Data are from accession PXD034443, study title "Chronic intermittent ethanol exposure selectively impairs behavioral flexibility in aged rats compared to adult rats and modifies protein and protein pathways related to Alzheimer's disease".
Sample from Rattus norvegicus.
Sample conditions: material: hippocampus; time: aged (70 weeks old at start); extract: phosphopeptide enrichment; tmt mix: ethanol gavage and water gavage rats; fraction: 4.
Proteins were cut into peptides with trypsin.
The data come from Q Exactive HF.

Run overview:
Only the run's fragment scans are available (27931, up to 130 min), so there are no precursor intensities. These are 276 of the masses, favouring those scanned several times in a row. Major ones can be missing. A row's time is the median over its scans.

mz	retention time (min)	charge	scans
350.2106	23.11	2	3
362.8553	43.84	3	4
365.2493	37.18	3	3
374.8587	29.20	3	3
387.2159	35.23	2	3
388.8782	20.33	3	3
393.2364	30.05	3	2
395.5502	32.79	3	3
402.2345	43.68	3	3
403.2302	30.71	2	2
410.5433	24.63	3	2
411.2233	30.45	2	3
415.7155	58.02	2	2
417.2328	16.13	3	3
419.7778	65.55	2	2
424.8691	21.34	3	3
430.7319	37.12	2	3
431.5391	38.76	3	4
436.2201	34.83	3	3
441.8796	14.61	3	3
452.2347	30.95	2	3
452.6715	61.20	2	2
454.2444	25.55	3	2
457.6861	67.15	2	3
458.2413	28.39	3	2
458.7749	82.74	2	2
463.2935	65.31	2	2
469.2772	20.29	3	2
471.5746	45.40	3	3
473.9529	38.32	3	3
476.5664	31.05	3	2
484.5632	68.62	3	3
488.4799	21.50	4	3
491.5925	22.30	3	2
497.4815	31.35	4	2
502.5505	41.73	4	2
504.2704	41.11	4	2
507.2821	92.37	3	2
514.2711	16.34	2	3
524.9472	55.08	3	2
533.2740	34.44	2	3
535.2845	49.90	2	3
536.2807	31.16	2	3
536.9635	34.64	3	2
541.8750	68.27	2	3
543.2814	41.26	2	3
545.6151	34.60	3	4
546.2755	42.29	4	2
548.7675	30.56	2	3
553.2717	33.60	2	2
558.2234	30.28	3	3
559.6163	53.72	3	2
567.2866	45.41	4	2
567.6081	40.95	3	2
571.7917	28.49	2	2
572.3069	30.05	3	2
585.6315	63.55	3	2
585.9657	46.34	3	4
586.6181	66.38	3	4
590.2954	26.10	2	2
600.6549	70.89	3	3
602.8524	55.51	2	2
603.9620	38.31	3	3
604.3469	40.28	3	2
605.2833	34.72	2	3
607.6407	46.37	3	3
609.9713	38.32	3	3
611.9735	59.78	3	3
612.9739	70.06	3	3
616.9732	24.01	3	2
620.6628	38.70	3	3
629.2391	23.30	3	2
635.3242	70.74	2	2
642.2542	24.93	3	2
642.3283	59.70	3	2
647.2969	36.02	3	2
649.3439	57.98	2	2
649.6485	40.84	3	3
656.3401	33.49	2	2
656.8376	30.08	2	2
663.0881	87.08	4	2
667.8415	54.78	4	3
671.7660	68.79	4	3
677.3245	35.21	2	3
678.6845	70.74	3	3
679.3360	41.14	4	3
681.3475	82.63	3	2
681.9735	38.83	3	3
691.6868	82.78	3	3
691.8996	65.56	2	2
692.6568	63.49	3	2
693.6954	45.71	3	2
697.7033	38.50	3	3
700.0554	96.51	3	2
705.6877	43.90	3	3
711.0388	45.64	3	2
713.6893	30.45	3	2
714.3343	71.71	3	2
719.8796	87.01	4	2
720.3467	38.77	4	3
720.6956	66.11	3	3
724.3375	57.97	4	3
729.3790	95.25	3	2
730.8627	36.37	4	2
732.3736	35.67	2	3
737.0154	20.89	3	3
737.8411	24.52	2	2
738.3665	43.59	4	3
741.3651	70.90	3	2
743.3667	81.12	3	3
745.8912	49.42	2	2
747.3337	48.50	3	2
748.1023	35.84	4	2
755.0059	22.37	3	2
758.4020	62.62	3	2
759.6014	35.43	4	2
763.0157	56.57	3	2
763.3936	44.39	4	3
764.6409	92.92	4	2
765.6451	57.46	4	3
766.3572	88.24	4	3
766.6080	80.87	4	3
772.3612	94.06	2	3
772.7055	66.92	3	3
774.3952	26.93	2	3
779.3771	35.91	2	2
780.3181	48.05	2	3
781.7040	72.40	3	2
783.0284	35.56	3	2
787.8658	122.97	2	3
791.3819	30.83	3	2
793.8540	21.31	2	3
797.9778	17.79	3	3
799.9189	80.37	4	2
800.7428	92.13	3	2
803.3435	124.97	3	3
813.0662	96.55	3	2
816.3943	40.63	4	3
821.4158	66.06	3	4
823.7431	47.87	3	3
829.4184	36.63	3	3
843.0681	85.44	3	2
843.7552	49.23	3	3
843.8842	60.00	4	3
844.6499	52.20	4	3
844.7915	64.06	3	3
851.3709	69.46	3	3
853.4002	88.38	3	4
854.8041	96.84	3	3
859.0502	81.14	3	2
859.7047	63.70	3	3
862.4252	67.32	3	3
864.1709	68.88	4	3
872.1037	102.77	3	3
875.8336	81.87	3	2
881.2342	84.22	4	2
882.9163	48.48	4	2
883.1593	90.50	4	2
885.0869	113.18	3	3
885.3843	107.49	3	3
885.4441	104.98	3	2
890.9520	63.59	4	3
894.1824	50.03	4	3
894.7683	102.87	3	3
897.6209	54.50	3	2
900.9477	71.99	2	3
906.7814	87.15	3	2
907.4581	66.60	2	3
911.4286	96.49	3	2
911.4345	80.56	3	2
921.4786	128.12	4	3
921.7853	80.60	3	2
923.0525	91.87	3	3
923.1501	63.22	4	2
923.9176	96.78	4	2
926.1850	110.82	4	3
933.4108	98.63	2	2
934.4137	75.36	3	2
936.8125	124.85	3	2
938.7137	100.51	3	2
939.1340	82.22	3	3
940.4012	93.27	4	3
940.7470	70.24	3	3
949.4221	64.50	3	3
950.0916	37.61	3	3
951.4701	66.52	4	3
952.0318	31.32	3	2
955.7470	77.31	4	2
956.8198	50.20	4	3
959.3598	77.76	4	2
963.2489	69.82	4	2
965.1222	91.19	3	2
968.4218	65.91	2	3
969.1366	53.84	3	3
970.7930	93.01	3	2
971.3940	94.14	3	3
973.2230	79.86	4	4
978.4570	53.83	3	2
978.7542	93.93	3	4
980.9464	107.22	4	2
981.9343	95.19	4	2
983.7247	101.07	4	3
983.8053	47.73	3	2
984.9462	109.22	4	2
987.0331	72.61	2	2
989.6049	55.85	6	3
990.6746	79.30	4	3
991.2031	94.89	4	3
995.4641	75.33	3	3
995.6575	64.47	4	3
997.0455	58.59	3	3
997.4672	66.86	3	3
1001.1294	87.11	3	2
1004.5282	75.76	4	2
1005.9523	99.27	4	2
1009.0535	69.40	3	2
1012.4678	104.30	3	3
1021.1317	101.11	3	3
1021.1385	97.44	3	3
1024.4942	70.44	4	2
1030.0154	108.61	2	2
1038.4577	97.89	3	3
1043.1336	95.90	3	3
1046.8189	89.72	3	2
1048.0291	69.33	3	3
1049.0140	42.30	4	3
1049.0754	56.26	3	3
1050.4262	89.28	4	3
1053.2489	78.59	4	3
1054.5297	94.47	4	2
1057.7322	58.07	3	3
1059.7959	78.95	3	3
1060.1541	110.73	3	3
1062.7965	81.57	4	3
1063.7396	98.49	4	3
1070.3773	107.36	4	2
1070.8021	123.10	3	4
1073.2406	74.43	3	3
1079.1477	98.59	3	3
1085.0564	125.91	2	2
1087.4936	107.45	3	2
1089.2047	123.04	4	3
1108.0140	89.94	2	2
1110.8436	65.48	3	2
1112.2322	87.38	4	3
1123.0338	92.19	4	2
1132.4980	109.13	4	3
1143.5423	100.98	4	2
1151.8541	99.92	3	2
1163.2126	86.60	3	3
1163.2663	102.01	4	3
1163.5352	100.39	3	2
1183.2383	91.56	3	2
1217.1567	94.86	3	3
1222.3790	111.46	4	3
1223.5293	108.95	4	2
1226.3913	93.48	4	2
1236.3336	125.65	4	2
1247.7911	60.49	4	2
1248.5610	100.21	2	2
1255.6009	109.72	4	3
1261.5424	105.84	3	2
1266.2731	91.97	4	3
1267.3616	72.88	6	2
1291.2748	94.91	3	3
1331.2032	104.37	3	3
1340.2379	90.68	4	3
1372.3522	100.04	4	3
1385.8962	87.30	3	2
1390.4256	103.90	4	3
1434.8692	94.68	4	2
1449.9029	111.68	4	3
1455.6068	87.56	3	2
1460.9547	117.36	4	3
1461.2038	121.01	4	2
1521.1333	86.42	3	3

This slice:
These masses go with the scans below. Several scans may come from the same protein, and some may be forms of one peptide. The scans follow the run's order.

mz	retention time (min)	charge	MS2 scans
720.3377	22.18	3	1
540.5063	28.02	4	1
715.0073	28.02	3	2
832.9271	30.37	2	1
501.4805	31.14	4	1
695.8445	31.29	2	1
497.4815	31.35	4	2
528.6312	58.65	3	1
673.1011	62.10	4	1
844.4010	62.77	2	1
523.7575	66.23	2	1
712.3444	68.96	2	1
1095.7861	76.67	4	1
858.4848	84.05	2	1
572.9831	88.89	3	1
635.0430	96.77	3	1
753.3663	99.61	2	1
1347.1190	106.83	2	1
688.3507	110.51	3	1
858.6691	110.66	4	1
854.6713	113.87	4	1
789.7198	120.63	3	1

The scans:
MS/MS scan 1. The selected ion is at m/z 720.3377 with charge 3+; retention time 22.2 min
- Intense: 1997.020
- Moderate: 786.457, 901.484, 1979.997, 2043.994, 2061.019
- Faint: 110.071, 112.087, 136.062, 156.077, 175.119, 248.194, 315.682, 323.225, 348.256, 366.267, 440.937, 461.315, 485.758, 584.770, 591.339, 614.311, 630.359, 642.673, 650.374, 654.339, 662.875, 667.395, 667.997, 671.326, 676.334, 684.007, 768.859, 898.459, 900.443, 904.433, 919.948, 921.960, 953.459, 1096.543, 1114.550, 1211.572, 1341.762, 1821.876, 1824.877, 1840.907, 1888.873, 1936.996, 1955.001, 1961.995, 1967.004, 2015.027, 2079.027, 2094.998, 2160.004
Best match: [TMTpro]-RHS[Phospho]SGSM[Oxidation]DDRPSISAR
Certainty: weak, 40%
Other candidates: [TMTpro]-RHSSGS[Phospho]M[Oxidation]DDRPSISAR (very weak, 30%); [TMTpro]-RHSS[Phospho]GSM[Oxidation]DDRPSISAR (very weak, 25%)
Localization is not certain.
Protein: Small G protein signaling modulator 1 (Sgsm1, A0A8I6A6E1)
Fragment matches, assuming the first:
imm H: 110.071
imm R-NH3: 112.087
y1: 175.119
y6^2: 315.682
b1: 461.315
y6: 630.359
b3-H3PO4: 667.395
y7: 786.457
y8: 901.484

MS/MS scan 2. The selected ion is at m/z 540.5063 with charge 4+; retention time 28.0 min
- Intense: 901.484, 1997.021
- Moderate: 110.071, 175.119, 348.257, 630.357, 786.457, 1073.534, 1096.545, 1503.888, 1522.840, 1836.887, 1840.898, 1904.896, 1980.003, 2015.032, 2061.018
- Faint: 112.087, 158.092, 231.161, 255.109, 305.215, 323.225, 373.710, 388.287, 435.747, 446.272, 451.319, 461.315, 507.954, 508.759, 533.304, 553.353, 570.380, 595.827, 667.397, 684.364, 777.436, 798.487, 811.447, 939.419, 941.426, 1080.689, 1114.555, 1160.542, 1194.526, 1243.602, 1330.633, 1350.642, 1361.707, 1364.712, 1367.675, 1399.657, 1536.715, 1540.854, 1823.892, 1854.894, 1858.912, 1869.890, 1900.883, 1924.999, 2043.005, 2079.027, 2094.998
Best match: [TMTpro]-RHS[Phospho]SGSM[Oxidation]DDRPSISAR
Certainty: weak, 55%
Other candidates: [TMTpro]-RHSSGS[Phospho]M[Oxidation]DDRPSISAR (very weak, 20%); [TMTpro]-RHSS[Phospho]GSM[Oxidation]DDRPSISAR (very weak, 20%)
Localization is not certain.
Protein: Small G protein signaling modulator 1 (Sgsm1, A0A8I6A6E1)
Fragment matches, assuming the first:
imm H: 110.071
imm R-NH3: 112.087
y1-NH3: 158.092
y1: 175.119
b1^2: 231.161
whole tag: 305.215
y4: 446.272
b1: 461.315
y9^2: 508.759
y5: 533.304
a2: 570.380
y6: 630.357
b3-H3PO4: 667.397
y7: 786.457
b5-H3PO4: 811.447
y8: 901.484
b8-H3PO4: 1160.542
b8-CH4SO: 1194.526
y12-CH4SO: 1243.602
y13-CH4SO: 1330.633

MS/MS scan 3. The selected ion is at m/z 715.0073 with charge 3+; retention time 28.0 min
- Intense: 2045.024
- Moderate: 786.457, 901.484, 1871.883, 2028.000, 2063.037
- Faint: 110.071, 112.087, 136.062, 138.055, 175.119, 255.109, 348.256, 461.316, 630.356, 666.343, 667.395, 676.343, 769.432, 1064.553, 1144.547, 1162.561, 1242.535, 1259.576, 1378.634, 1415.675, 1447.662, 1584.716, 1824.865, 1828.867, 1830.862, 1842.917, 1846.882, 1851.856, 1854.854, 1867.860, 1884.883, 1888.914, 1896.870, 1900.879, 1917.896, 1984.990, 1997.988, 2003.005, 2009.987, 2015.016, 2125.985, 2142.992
Best match: [TMTpro]-RHS[Phospho]SGSMDDRPSISAR
Certainty: moderate, 75%
Other candidates: [TMTpro]-RHSSGS[Phospho]MDDRPSISAR (very weak, 5%); [TMTpro]-RHSS[Phospho]GSMDDRPSISAR (very weak, 5%)
Localization is not certain.
Protein: Small G protein signaling modulator 1 (Sgsm1, A0A8I6A6E1)
Fragment matches, assuming the first:
imm H: 110.071
imm R-NH3: 112.087
y1: 175.119
b1: 461.316
y6: 630.356
b3-H3PO4: 667.395
y7-NH3: 769.432
y7: 786.457
y8: 901.484
b8-H3PO4: 1144.547
b8: 1242.535
b9-H3PO4: 1259.576
y13: 1378.634
b10-H3PO4: 1415.675
y14-H3PO4: 1447.662
y15-H3PO4: 1584.716
parent: 2142.992

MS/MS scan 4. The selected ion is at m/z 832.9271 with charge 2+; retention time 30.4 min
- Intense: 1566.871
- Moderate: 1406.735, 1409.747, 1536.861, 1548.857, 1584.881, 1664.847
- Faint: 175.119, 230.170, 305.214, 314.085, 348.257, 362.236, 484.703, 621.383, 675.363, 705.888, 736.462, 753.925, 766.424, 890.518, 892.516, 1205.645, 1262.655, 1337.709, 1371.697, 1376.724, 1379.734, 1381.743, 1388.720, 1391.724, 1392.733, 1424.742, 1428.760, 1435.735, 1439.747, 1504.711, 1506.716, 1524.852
Best match: [TMTpro]-GPSESS[Phospho]K[TMTpro]ER
Certainty: weak, 50%
Other candidates: [TMTpro]-GPSES[Phospho]SK[TMTpro]ER (weak, 40%)
Localization is not certain.
Protein: D-aminoacyl-tRNA deacylase (Dtd1, B0K014)
Fragment matches, assuming the first:
y1: 175.119
whole tag: 305.214
b1: 362.236
b4: 675.363
y3: 736.462
y5-H3PO4: 892.516
y8-H3PO4: 1205.645
parent: 1664.847

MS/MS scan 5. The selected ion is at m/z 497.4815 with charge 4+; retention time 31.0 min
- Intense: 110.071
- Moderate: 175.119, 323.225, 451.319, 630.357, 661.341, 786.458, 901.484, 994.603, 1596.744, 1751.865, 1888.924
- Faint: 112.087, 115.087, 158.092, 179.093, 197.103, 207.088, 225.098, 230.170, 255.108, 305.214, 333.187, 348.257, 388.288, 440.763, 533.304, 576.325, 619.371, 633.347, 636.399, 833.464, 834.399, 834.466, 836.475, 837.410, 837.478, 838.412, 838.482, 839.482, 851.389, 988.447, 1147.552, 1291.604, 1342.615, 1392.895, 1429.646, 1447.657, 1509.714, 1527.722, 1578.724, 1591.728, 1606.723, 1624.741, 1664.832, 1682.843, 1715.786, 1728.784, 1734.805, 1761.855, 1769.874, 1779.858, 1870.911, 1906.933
Best match: [TMTpro]-HS[Phospho]SGSMDDRPSISAR
Certainty: weak, 50%
Other candidates: [TMTpro]-HSS[Phospho]GSMDDRPSISAR (very weak, 35%); [TMTpro]-HSSGS[Phospho]MDDRPSISAR (very weak, 10%)
Localization is not certain.
Protein: Small G protein signaling modulator 1 (Sgsm1, A0A8I6A6E1)
Fragment matches, assuming the first:
imm H: 110.071
imm R-NH3: 112.087
y1-NH3: 158.092
y1: 175.119
whole tag: 305.214
y3: 333.187
y5: 533.304
y6: 630.357
y7: 786.458
y8: 901.484
b7-H3PO4: 988.447
y10: 1147.552
y12: 1291.604
y14-H3PO4: 1447.657

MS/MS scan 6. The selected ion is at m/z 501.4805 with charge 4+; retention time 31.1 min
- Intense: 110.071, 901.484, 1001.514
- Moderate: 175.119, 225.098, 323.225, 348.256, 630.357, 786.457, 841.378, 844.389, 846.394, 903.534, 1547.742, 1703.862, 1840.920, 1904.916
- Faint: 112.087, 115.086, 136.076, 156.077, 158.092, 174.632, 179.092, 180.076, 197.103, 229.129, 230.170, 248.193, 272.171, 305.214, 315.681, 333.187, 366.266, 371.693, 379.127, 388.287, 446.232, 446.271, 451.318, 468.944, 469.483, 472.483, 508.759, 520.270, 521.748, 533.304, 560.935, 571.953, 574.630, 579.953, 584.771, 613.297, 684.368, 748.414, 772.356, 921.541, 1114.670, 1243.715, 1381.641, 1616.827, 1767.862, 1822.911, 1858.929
Best match: [TMTpro]-HS[Phospho]SGSM[Oxidation]DDRPSISAR
Certainty: weak, 45%
Other candidates: [TMTpro]-HSSGS[Phospho]M[Oxidation]DDRPSISAR (very weak, 25%); [TMTpro]-HSS[Phospho]GSM[Oxidation]DDRPSISAR (very weak, 25%)
Localization is not certain.
Protein: Small G protein signaling modulator 1 (Sgsm1, A0A8I6A6E1)
Fragment matches, assuming the first:
imm H: 110.071
imm R-NH3: 112.087
y1-NH3: 158.092
y1: 175.119
y2-NH3: 229.129
whole tag: 305.214
y6^2: 315.681
y3: 333.187
b5-H3PO4^2: 371.693
internal-SGSM[Oxidation]: 379.127
y4: 446.271
y9^2: 508.759
y5: 533.304
y6: 630.357
y7: 786.457
y8: 901.484

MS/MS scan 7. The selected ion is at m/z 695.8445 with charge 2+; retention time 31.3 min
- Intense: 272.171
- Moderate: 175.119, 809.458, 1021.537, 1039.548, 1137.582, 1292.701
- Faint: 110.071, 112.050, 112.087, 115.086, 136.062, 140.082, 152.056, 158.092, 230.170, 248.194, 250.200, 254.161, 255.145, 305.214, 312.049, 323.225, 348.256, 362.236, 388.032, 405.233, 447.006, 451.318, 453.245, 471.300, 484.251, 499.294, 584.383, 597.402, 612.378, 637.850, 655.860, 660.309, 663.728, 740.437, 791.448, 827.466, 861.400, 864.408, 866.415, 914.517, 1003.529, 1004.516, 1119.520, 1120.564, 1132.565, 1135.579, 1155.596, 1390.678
Best match: [TMTpro]-GHLQS[Phospho]PDPR
Certainty: very strong, 99%
Protein: G patch domain containing 8 (Gpatch8, A0A8I6G8E6)
Fragment matches:
imm H: 110.071
imm R-NH3: 112.087
y1-NH3: 158.092
y1: 175.119
y2-H2O: 254.161
y2-NH3: 255.145
y2: 272.171
whole tag: 305.214
b1: 362.236
b5-H3PO4^2: 405.233
a2: 471.300
y4: 484.251
b2: 499.294
a3: 584.383
b3: 612.378
b4: 740.437
b5-H3PO4: 809.458
b7-H3PO4: 1021.537
b7: 1119.520
parent: 1390.678

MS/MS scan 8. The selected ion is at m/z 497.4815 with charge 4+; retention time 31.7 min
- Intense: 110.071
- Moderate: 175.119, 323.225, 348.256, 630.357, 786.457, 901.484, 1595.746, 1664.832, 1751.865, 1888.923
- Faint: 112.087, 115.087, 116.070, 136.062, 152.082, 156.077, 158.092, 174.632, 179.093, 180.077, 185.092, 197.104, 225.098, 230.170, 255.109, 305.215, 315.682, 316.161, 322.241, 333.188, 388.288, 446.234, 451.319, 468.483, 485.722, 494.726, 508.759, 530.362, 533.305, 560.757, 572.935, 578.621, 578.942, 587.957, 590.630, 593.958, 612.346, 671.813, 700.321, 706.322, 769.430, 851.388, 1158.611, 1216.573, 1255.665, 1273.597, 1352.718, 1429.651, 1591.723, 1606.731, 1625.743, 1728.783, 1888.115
Best match: [TMTpro]-HSSGS[Phospho]MDDRPSISAR
Certainty: moderate, 80%
Other candidates: [TMTpro]-HS[Phospho]SGSMDDRPSISAR (very weak, 10%); [TMTpro]-HSS[Phospho]GSMDDRPSISAR (very weak, 5%)
Localization is not certain.
Protein: Small G protein signaling modulator 1 (Sgsm1, A0A8I6A6E1)
Fragment matches, assuming the first:
imm H: 110.071
imm R-NH3: 112.087
y1-NH3: 158.092
y1: 175.119
internal-PS: 185.092
whole tag: 305.215
y6^2: 315.682
y3-NH3: 316.161
y3: 333.188
b7-H3PO4^2: 494.726
y9^2: 508.759
y5: 533.305
y6-H2O: 612.346
y6: 630.357
y7-NH3: 769.430
y7: 786.457
y8: 901.484
y11-H3PO4: 1216.573
y12-H3PO4: 1273.597

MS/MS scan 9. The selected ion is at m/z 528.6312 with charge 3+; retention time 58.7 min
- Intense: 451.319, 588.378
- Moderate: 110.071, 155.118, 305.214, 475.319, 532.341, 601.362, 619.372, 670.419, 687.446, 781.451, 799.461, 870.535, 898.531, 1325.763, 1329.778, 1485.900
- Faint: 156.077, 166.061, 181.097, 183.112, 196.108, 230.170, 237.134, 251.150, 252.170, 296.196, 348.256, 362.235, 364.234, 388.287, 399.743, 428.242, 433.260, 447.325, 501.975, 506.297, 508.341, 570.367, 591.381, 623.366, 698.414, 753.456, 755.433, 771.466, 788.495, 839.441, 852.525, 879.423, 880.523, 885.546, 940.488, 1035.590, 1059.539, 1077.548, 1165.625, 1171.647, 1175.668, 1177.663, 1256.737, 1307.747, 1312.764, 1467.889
Best match: [TMTpro]-GLGS[Phospho]PTVHK[TMTpro]
Certainty: very strong, 99%
Protein: Fibroblast growth factor receptor (Fgfr3, A0A0G2K210)
Fragment matches:
imm H: 110.071
internal-VH: 237.134
whole tag: 305.214
b1: 362.235
a2: 447.325
y1: 451.319
b2: 475.319
y7-H3PO4^2: 506.297
b3: 532.341
y2-H2O: 570.367
y2: 588.378
b4-H3PO4: 601.362
y3-NH3: 670.419
y3: 687.446
b5-H3PO4: 698.414
y4-NH3: 771.466
y4: 788.495
b6-H3PO4: 799.461
b6-H2O: 879.423
y5: 885.546
b7-H3PO4: 898.531
b8-H3PO4: 1035.590

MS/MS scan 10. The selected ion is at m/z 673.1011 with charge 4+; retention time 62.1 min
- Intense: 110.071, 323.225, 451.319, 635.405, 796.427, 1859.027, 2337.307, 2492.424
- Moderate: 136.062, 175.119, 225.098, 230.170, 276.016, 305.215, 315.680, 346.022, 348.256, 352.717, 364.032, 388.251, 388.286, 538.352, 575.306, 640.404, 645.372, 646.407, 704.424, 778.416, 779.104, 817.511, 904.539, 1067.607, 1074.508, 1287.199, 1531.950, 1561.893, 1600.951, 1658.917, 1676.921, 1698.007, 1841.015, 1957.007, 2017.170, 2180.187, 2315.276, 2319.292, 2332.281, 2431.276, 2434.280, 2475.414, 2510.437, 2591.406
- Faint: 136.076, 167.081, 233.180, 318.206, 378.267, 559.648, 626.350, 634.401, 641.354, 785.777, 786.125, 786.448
Best match: [TMTpro]-HSTPS[Phospho]PTK[TMTpro]YSLS[Phospho]PSK[TMTpro]
Certainty: strong, 95%
Protein: E3 SUMO-protein ligase RanBP2 (Ranbp2, A0A8I5YC36)
Fragment matches:
imm H: 110.071
imm Y: 136.076
whole tag: 305.215
b3^2: 315.680
y3^2: 318.206
y4-H3PO4^2: 352.717
y1: 451.319
y2: 538.352
y3: 635.405
y4-H3PO4: 704.424
b5-H3PO4: 796.427
y5-H3PO4: 817.511
y6-H3PO4: 904.539
y7-H3PO4: 1067.607
y9-H3PO4: 1600.951
b10-H3PO4: 1676.921
y10-H3PO4: 1698.007
b12-H3PO4: 1957.007

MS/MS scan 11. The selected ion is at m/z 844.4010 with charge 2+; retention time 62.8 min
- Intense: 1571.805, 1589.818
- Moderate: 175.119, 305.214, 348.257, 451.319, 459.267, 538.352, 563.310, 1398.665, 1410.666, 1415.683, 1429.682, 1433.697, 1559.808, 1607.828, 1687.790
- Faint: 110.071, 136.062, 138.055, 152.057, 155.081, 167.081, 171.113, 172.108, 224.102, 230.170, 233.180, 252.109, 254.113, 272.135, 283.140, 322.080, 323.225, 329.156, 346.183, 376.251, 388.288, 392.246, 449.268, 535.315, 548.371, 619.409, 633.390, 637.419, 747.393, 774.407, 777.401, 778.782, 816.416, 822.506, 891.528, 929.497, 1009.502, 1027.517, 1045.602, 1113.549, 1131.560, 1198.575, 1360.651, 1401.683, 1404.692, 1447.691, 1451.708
Best match: [TMTpro]-SGNPSS[Phospho]LSDIGNR
Certainty: strong, 95%
Protein: Voltage-dependent L-type calcium channel subunit beta-3 (Cacnb3, P54287)
Fragment matches:
y1: 175.119
y2-NH3: 272.135
whole tag: 305.214
y3-NH3: 329.156
y3: 346.183
b1: 392.246
b2: 449.268
y4: 459.267
a3: 535.315
b3: 563.310
b5: 747.393
y7: 774.407
b6-H3PO4: 816.416
b7-H3PO4: 929.497
y10-H3PO4: 1027.517
b9-H3PO4: 1131.560
y12-H3PO4: 1198.575
parent: 1687.790

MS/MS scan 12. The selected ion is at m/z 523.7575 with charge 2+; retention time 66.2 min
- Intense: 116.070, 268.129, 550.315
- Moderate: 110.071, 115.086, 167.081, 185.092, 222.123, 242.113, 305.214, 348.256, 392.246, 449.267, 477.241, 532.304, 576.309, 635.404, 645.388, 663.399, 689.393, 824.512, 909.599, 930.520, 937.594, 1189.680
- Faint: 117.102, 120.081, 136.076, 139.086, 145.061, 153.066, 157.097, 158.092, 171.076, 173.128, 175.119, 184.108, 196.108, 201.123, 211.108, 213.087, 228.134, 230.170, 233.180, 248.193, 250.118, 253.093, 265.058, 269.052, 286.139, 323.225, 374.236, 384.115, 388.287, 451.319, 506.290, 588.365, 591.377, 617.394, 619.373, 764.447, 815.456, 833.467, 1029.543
Best match: [TMTpro]-SGTITS[Phospho]P
Certainty: very strong, 99%
Protein: Metalloendopeptidase (Bmp1, F1M798)
Fragment matches:
y1: 116.070
y2-H3PO4: 185.092
y2-H2O: 265.058
y3-H3PO4: 286.139
whole tag: 305.214
y3: 384.115
b1: 392.246
b2: 449.267
b3-H2O: 532.304
b3: 550.315
a4: 635.404
b4-H2O: 645.388
b4: 663.399
b5: 764.447
b6-H3PO4: 833.467

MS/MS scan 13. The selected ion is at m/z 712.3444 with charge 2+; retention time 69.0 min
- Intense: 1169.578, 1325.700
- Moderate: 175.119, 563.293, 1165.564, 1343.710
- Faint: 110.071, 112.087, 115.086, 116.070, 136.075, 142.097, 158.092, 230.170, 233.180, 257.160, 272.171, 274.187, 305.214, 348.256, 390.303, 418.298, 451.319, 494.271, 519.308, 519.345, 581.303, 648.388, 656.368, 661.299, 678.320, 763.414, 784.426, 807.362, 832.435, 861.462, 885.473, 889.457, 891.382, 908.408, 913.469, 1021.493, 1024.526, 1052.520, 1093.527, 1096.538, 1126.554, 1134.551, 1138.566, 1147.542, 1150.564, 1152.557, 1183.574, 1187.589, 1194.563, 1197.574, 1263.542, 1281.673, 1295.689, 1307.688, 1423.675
Best match: [TMTpro]-LTEDS[Phospho]GYVR
Certainty: very strong, 99%
Protein: A-kinase anchor protein 5 (Akap5, P24587)
Fragment matches:
imm R-NH3: 112.087
imm Y: 136.075
y1-NH3: 158.092
y1: 175.119
y2-NH3: 257.160
y2: 274.187
whole tag: 305.214
a1: 390.303
b1: 418.298
y4: 494.271
b2: 519.345
y5-H3PO4: 563.293
b3: 648.388
y6-H3PO4: 678.320
b4: 763.414
y7-H3PO4: 807.362
b5-H3PO4: 832.435
b6-H3PO4: 889.457
y8-H3PO4: 908.408
b7-H3PO4: 1052.520
parent: 1423.675

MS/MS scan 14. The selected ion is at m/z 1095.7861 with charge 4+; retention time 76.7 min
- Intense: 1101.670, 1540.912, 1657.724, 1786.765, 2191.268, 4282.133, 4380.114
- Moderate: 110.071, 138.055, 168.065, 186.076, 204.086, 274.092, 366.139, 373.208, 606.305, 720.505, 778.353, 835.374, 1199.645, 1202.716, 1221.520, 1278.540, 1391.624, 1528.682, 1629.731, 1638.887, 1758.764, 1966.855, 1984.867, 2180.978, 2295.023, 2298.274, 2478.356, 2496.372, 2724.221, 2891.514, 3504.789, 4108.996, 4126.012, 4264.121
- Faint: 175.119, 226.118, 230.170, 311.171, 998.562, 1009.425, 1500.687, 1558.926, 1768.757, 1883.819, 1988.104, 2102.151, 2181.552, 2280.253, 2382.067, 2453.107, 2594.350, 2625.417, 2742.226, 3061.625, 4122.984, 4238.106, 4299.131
Best match: [TMTpro]-GEDGDGPSSDGIHEEPTPVNSATSTPQLTPTNS[Phospho]LK[TMTpro]R
Certainty: moderate, 75%
Other candidates: [TMTpro]-GEDGDGPSSDGIHEEPTPVNSATSTPQLTPT[Phospho]NSLK[TMTpro]R (very weak, 20%)
Localization is not certain.
Protein: Mitogen-activated protein kinase kinase kinase (Map3k9, F1LRA7)
Fragment matches, assuming the first:
imm H: 110.071
y1: 175.119
internal-PQ: 226.118
internal-PVN: 311.171
b3: 606.305
y3: 720.505
b5: 778.353
b6: 835.374
y7-H3PO4: 1101.670
y7: 1199.645
y8-H3PO4: 1202.716
b10: 1221.520
b11: 1278.540
b12: 1391.624
a13: 1500.687
b13: 1528.682
y11-H3PO4: 1540.912
a14: 1629.731
y11: 1638.887
b14: 1657.724
a15: 1758.764
b15-H2O: 1768.757
b15: 1786.765
b16: 1883.819
b17-H2O: 1966.855
b17: 1984.867
y16-H3PO4: 1988.104
y17-H3PO4: 2102.151
b19: 2180.978
b20: 2295.023
y19-H3PO4: 2298.274
b21: 2382.067
b22: 2453.107
y21-H3PO4: 2496.372
y21: 2594.350
y22-H3PO4: 2625.417
b25-H2O: 2724.221
b25: 2742.226
y24-H3PO4: 2891.514
y26-H3PO4: 3061.625
y31-H3PO4: 3504.789
parent: 4380.114

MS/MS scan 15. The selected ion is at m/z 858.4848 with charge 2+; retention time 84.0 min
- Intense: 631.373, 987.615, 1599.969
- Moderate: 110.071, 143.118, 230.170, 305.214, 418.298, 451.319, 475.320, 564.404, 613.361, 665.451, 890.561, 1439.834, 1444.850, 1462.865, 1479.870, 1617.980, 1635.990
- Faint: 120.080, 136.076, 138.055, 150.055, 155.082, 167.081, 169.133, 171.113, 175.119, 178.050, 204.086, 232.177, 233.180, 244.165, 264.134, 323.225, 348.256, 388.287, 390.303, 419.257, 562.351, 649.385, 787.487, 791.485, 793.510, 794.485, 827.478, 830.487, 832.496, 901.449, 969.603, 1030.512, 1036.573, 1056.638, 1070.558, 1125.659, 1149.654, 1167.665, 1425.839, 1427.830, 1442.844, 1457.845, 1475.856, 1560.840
Best match: [TMTpro]-LGSS[Phospho]PPQTLK[TMTpro]
Certainty: very strong, 99%
Protein: DNA repair protein XRCC4 (Xrcc4, A0A8I5Y5Z6)
Fragment matches:
whole tag: 305.214
a1: 390.303
b1: 418.298
y1: 451.319
b2: 475.320
b3: 562.351
y2: 564.404
b4-H3PO4: 631.373
y3: 665.451
y4: 793.510
y5: 890.561
y6-H2O: 969.603
y6: 987.615
y7-H3PO4: 1056.638
b9-H3PO4: 1167.665

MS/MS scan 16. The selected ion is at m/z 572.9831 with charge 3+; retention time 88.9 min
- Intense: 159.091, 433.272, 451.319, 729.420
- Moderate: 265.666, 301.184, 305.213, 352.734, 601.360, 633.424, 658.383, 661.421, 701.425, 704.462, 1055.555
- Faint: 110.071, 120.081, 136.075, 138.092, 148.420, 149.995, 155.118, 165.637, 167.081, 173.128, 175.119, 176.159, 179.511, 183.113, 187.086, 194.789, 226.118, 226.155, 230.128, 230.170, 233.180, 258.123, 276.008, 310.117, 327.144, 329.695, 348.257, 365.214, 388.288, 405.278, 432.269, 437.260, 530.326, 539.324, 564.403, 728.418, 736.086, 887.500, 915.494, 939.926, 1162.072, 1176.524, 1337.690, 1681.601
Best match: [TMTpro]-QPAGAWAS[Phospho]IK[TMTpro]
Certainty: very strong, 99%
Protein: A-kinase anchor protein 5 (Akap5, P24587)
Fragment matches:
imm W: 159.091
internal-PAG: 226.118
internal-AW-CO: 230.128
internal-AW: 258.123
whole tag: 305.213
y4-H3PO4^2: 352.734
a1: 405.278
b1: 433.272
y1: 451.319
b2: 530.326
y2: 564.403
b3: 601.360
y3-H3PO4: 633.424
b4: 658.383
a5: 701.425
y4-H3PO4: 704.462
b5: 729.420
a6: 887.500
b6: 915.494
b8-H3PO4: 1055.555

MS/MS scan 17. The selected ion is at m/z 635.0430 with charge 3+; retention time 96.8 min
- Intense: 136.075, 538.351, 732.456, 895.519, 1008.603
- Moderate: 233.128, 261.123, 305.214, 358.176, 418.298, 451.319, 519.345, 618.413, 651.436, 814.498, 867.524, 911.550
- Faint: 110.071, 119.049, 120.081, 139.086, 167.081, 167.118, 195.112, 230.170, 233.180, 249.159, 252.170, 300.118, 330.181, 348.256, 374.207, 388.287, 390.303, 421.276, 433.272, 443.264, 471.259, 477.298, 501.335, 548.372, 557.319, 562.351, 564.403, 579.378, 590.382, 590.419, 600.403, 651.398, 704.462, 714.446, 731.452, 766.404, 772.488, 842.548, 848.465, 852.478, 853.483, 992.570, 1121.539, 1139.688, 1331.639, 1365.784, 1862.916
Best match: [TMTpro]-ITVNYPPYISK[TMTpro]
Certainty: very strong, 99%
Protein: Opioid-binding protein/cell adhesion molecule (Opcml, P32736)
Fragment matches:
imm Y: 136.075
internal-PP-CO: 167.118
internal-PP: 195.112
internal-YP-CO: 233.128
internal-YP: 261.123
whole tag: 305.214
internal-YPP: 358.176
internal-PYI: 374.207
a1: 390.303
b1: 418.298
y1: 451.319
internal-PPYI: 471.259
b2-H2O: 501.335
b2: 519.345
y2: 538.351
a3: 590.419
b3-H2O: 600.403
b3: 618.413
y3: 651.436
a4: 704.462
b4-H2O: 714.446
b4: 732.456
y4: 814.498
a5: 867.524
b5: 895.519
y5: 911.550
b6: 992.570
y6: 1008.603

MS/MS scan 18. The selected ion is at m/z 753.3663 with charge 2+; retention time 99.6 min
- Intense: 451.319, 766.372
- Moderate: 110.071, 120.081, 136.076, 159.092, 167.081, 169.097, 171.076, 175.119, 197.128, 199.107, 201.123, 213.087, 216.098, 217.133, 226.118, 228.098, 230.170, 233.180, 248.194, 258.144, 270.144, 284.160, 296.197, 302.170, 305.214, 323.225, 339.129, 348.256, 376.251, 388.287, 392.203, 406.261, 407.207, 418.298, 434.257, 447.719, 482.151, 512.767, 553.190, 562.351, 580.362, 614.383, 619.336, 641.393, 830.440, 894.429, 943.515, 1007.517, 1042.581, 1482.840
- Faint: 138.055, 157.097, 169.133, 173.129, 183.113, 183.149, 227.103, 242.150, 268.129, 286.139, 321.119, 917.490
Best match: [TMTpro]-EGQM[Oxidation]QLVTS[Phospho]L
Certainty: strong, 90%
Other candidates: [TMTpro]-EGQM[Oxidation]QLVT[Phospho]SL (very weak, 5%)
Localization is not certain.
Protein: Adhesion G protein-coupled receptor L2 (Adgrl2, O88923)
Fragment matches, assuming the first:
y2-H3PO4: 201.123
y3-H3PO4: 302.170
whole tag: 305.214
a1: 406.261
b1: 434.257
b3: 619.336
b4: 766.372
b5: 894.429
b6-CH4SO: 943.515
b6: 1007.517
b7-CH4SO: 1042.581

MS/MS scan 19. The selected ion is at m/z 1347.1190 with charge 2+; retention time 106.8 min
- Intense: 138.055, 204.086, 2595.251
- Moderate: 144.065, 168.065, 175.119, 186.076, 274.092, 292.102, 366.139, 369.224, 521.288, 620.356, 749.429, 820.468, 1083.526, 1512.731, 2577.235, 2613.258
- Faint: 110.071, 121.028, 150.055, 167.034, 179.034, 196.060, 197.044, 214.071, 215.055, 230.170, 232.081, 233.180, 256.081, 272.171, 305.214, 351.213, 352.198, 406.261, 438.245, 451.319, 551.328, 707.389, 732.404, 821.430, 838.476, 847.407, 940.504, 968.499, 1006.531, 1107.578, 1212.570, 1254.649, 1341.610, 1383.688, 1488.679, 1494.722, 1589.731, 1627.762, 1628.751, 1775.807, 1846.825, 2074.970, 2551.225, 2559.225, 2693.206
Best match: [TMTpro]-TDVSNFDEEFTGEAPTLS[Phospho]PPR
Certainty: very strong, 99%
Protein: Serine/threonine-protein kinase N1 (Pkn1, Q63433)
Fragment matches:
y1: 175.119
y2: 272.171
whole tag: 305.214
y3-H2O: 351.213
y3-NH3: 352.198
y3: 369.224
b1: 406.261
y4-H3PO4: 438.245
b2: 521.288
y5-H3PO4: 551.328
b3: 620.356
b4: 707.389
y7-H3PO4: 749.429
y8-H3PO4: 820.468
b5: 821.430
y7: 847.407
a6: 940.504
b6: 968.499
y10-H3PO4: 1006.531
b7: 1083.526
y11-H3PO4: 1107.578
b8: 1212.570
y12-H3PO4: 1254.649
b9: 1341.610
y13-H3PO4: 1383.688
b10: 1488.679
y14-H3PO4: 1512.731
b11: 1589.731
y15-H3PO4: 1627.762
b12-H2O: 1628.751
b14: 1846.825
y19-H3PO4: 2074.970

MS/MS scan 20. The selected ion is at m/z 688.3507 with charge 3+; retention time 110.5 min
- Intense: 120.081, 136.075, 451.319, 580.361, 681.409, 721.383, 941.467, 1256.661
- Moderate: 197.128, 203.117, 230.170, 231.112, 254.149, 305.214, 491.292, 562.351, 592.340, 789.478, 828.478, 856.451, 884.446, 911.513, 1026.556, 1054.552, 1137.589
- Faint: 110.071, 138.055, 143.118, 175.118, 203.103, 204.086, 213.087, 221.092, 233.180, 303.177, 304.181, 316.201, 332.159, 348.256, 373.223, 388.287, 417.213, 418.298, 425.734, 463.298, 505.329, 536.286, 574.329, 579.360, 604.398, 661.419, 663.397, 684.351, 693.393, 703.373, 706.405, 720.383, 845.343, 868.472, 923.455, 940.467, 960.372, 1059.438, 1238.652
Best match: [TMTpro]-WTEYGLT[Phospho]FTEK[TMTpro]
Certainty: very strong, 99%
Protein: Non-selective voltage-gated ion channel VDAC1 (Vdac1, Q9Z2L0)
Fragment matches:
imm F: 120.081
imm Y: 136.075
internal-YG: 221.092
whole tag: 305.214
y1: 451.319
a1: 463.298
b1: 491.292
y2-H2O: 562.351
b2-H2O: 574.329
y2: 580.361
b2: 592.340
y3-H2O: 663.397
y3: 681.409
a3: 693.393
b3-H2O: 703.373
b3: 721.383
y4: 828.478
a4: 856.451
b4: 884.446
y5-H3PO4: 911.513
b5-H2O: 923.455
b5: 941.467
a6: 1026.556
b6: 1054.552
b7-H3PO4: 1137.589

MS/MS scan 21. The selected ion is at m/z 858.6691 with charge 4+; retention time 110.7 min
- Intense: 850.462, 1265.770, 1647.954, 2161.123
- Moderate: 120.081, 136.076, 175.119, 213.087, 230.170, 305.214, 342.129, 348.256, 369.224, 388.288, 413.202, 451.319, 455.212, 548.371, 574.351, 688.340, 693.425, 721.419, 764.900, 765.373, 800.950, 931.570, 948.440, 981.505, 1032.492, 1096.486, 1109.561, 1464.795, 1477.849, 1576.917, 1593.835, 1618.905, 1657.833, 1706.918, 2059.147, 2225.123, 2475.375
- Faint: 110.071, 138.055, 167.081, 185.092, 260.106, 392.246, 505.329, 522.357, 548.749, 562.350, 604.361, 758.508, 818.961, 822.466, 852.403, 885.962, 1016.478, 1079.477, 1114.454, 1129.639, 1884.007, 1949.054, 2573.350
Best match: [TMTpro]-SLS[Phospho]FEMQPDELLEK[TMTpro]PM[Oxidation]SPMQYAR
Certainty: very strong, 99%
Protein: Influenza virus NS1A binding protein (Predicted), isoform CRA_b (Ivns1abp, A6ICS0)
Fragment matches:
imm F: 120.081
imm Y: 136.076
y1: 175.119
whole tag: 305.214
internal-PDE: 342.129
b1: 392.246
internal-PDEL: 455.212
b2: 505.329
y9^2: 548.749
b3-H3PO4: 574.351
b4-H3PO4: 721.419
y10^2: 764.900
y6: 765.373
b5-H3PO4: 850.462
y7: 852.403
y12^2: 885.962
b5: 948.440
b6-H3PO4: 981.505
y9-CH4SO: 1032.492
b6: 1079.477
y9: 1096.486
b7-H3PO4: 1109.561
y10-CH4SO: 1464.795
y11-CH4SO: 1593.835
y11: 1657.833
y12-CH4SO: 1706.918
y13: 1884.007
y14-CH4SO: 1949.054
y16-CH4SO: 2161.123
y16: 2225.123

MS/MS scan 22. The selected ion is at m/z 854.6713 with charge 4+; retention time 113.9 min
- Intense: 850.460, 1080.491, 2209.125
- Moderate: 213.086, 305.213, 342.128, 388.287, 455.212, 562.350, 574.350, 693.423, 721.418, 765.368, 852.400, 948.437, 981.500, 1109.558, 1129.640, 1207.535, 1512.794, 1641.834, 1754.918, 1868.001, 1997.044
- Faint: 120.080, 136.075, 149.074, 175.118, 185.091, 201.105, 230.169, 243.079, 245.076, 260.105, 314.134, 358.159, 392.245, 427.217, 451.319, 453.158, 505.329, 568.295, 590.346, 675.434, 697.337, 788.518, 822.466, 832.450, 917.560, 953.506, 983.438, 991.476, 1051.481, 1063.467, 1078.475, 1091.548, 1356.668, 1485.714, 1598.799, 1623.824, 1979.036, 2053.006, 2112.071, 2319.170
Compared with scan 21, the neutral mass is about 15.99 Da lighter. The peaks in common include that scan's b1, b2, b5, y1, y6 and y7. Moved by the same mass: that scan's y9 to 1080.491, y11 to 1641.834, y13 to 1868.001, y16 to 2209.125.
Best match: [TMTpro]-SLS[Phospho]FEMQPDELLEK[TMTpro]PMSPMQYAR
Certainty: very strong, 99%
Protein: Influenza virus NS1A binding protein (Predicted), isoform CRA_b (Ivns1abp, A6ICS0)
Fragment matches:
imm F: 120.080
imm Y: 136.075
y1: 175.118
internal-SP: 185.091
internal-PD: 213.086
internal-DE: 245.076
internal-MQ: 260.105
whole tag: 305.213
internal-PDE: 342.128
internal-DEL: 358.159
b1: 392.245
internal-PDEL: 455.212
b2: 505.329
internal-EK[TMTpro]: 562.350
internal-PDELL: 568.295
b3-H3PO4: 574.350
internal-LEK[TMTpro]: 675.434
internal-PDELLE: 697.337
b4-H3PO4: 721.418
y6: 765.368
internal-LLEK[TMTpro]: 788.518
b5-H3PO4: 850.460
y7: 852.400
b5: 948.437
b6-H3PO4: 981.500
y8: 983.438
y9-NH3: 1063.467
y9: 1080.491
b7-H3PO4: 1109.558
b7: 1207.535
y10: 1512.794
y11-H2O: 1623.824
y11: 1641.834
y12: 1754.918
y13: 1868.001
y14-H2O: 1979.036
y14: 1997.044
y15: 2112.071
y16: 2209.125

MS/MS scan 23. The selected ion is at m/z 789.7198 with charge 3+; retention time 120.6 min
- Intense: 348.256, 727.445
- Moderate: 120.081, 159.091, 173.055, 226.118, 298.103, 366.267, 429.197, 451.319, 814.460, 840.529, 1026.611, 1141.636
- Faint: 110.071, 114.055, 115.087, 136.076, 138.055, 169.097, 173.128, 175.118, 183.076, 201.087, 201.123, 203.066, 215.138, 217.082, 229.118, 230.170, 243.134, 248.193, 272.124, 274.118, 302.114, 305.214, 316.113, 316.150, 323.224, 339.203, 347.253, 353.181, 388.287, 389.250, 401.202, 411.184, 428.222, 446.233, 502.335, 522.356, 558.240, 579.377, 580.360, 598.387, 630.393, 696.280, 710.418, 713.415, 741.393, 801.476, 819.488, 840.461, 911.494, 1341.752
Best match: [Acetyl]-ASDLESS[Phospho]LTSIDWLPQLTLR
Certainty: weak, 40%
Other candidates: [Acetyl]-ASDLESSLT[Phospho]SIDWLPQLTLR (very weak, 30%); [Acetyl]-ASDLES[Phospho]SLTSIDWLPQLTLR (very weak, 20%); [Acetyl]-ASDLESSLTS[Phospho]IDWLPQLTLR (very weak, 5%)
Localization is not certain.
Protein: Forkhead box J2 (Foxj2, A0A0G2JW18)
Fragment matches, assuming the first:
b1: 114.055
imm W: 159.091
internal-SI-CO: 173.128
y1: 175.118
b2-H2O: 183.076
b2: 201.087
internal-SI: 201.123
internal-SD: 203.066
internal-LT: 215.138
internal-ES: 217.082
internal-PQ: 226.118
internal-DL: 229.118
internal-LE: 243.134
internal-DW-CO: 274.118
b3-H2O: 298.103
internal-DW: 302.114
b3: 316.113
internal-SDL: 316.150
internal-LPQ: 339.203
y3: 389.250
a4: 401.202
b4-H2O: 411.184
b4: 429.197
y4: 502.335
b5: 558.240
y5: 630.393
y6-NH3: 710.418
y6: 727.445
y7: 840.529
y8: 1026.611
y9: 1141.636
y11: 1341.752

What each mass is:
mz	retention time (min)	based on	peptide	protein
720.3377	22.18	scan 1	[TMTpro]-RHS[Phospho]SGSM[Oxidation]DDRPSISAR (site uncertain)	Sgsm1
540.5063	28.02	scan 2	[TMTpro]-RHS[Phospho]SGSM[Oxidation]DDRPSISAR (site uncertain)	Sgsm1
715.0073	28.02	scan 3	[TMTpro]-RHS[Phospho]SGSMDDRPSISAR (site uncertain)	Sgsm1
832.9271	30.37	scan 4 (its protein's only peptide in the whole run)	[TMTpro]-GPSESS[Phospho]K[TMTpro]ER (site uncertain)	Dtd1 (rests on one peptide)
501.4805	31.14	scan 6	[TMTpro]-HS[Phospho]SGSM[Oxidation]DDRPSISAR (site uncertain)	Sgsm1
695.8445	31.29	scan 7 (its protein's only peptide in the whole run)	[TMTpro]-GHLQS[Phospho]PDPR	Gpatch8 (rests on one peptide)
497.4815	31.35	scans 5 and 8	[TMTpro]-HSSGS[Phospho]MDDRPSISAR (site uncertain)	Sgsm1
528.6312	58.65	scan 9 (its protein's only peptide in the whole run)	[TMTpro]-GLGS[Phospho]PTVHK[TMTpro]	Fgfr3 (rests on one peptide)
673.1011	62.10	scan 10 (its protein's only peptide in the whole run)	[TMTpro]-HSTPS[Phospho]PTK[TMTpro]YSLS[Phospho]PSK[TMTpro]	Ranbp2 (rests on one peptide)
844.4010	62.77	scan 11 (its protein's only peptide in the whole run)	[TMTpro]-SGNPSS[Phospho]LSDIGNR	Cacnb3 (rests on one peptide)
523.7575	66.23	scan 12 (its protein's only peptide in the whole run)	[TMTpro]-SGTITS[Phospho]P	Bmp1 (rests on one peptide)
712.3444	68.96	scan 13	[TMTpro]-LTEDS[Phospho]GYVR	Akap5
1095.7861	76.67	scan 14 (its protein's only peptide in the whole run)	[TMTpro]-GEDGDGPSSDGIHEEPTPVNSATSTPQLTPTNS[Phospho]LK[TMTpro]R (site uncertain)	Map3k9 (rests on one peptide)
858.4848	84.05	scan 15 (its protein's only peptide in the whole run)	[TMTpro]-LGSS[Phospho]PPQTLK[TMTpro]	Xrcc4 (rests on one peptide)
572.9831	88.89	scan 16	[TMTpro]-QPAGAWAS[Phospho]IK[TMTpro]	Akap5
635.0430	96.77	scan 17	[TMTpro]-ITVNYPPYISK[TMTpro]	Opcml
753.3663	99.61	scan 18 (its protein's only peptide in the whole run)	[TMTpro]-EGQM[Oxidation]QLVTS[Phospho]L (site uncertain)	Adgrl2 (rests on one peptide)
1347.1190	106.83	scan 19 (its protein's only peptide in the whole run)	[TMTpro]-TDVSNFDEEFTGEAPTLS[Phospho]PPR	Pkn1 (rests on one peptide)
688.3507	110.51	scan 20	[TMTpro]-WTEYGLT[Phospho]FTEK[TMTpro]	Vdac1
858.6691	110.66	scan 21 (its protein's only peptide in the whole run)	[TMTpro]-SLS[Phospho]FEMQPDELLEK[TMTpro]PM[Oxidation]SPMQYAR	Ivns1abp (rests on one peptide)
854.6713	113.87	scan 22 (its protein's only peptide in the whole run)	[TMTpro]-SLS[Phospho]FEMQPDELLEK[TMTpro]PMSPMQYAR	Ivns1abp (rests on one peptide)
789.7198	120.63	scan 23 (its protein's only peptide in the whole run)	[Acetyl]-ASDLESS[Phospho]LTSIDWLPQLTLR (site uncertain)	Foxj2 (rests on one peptide)

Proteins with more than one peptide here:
- Scans 1, 2, 3, 5, 6 and 8: 2 peptides of Small G protein signaling modulator 1 (Sgsm1, A0A8I6A6E1). These scans cover residues 227-242 of its 1148 residues.
- Scans 13 and 16: 2 peptides of A-kinase anchor protein 5 (Akap5, P24587). These scans cover residues 72-81 and 138-146 of its 714 residues.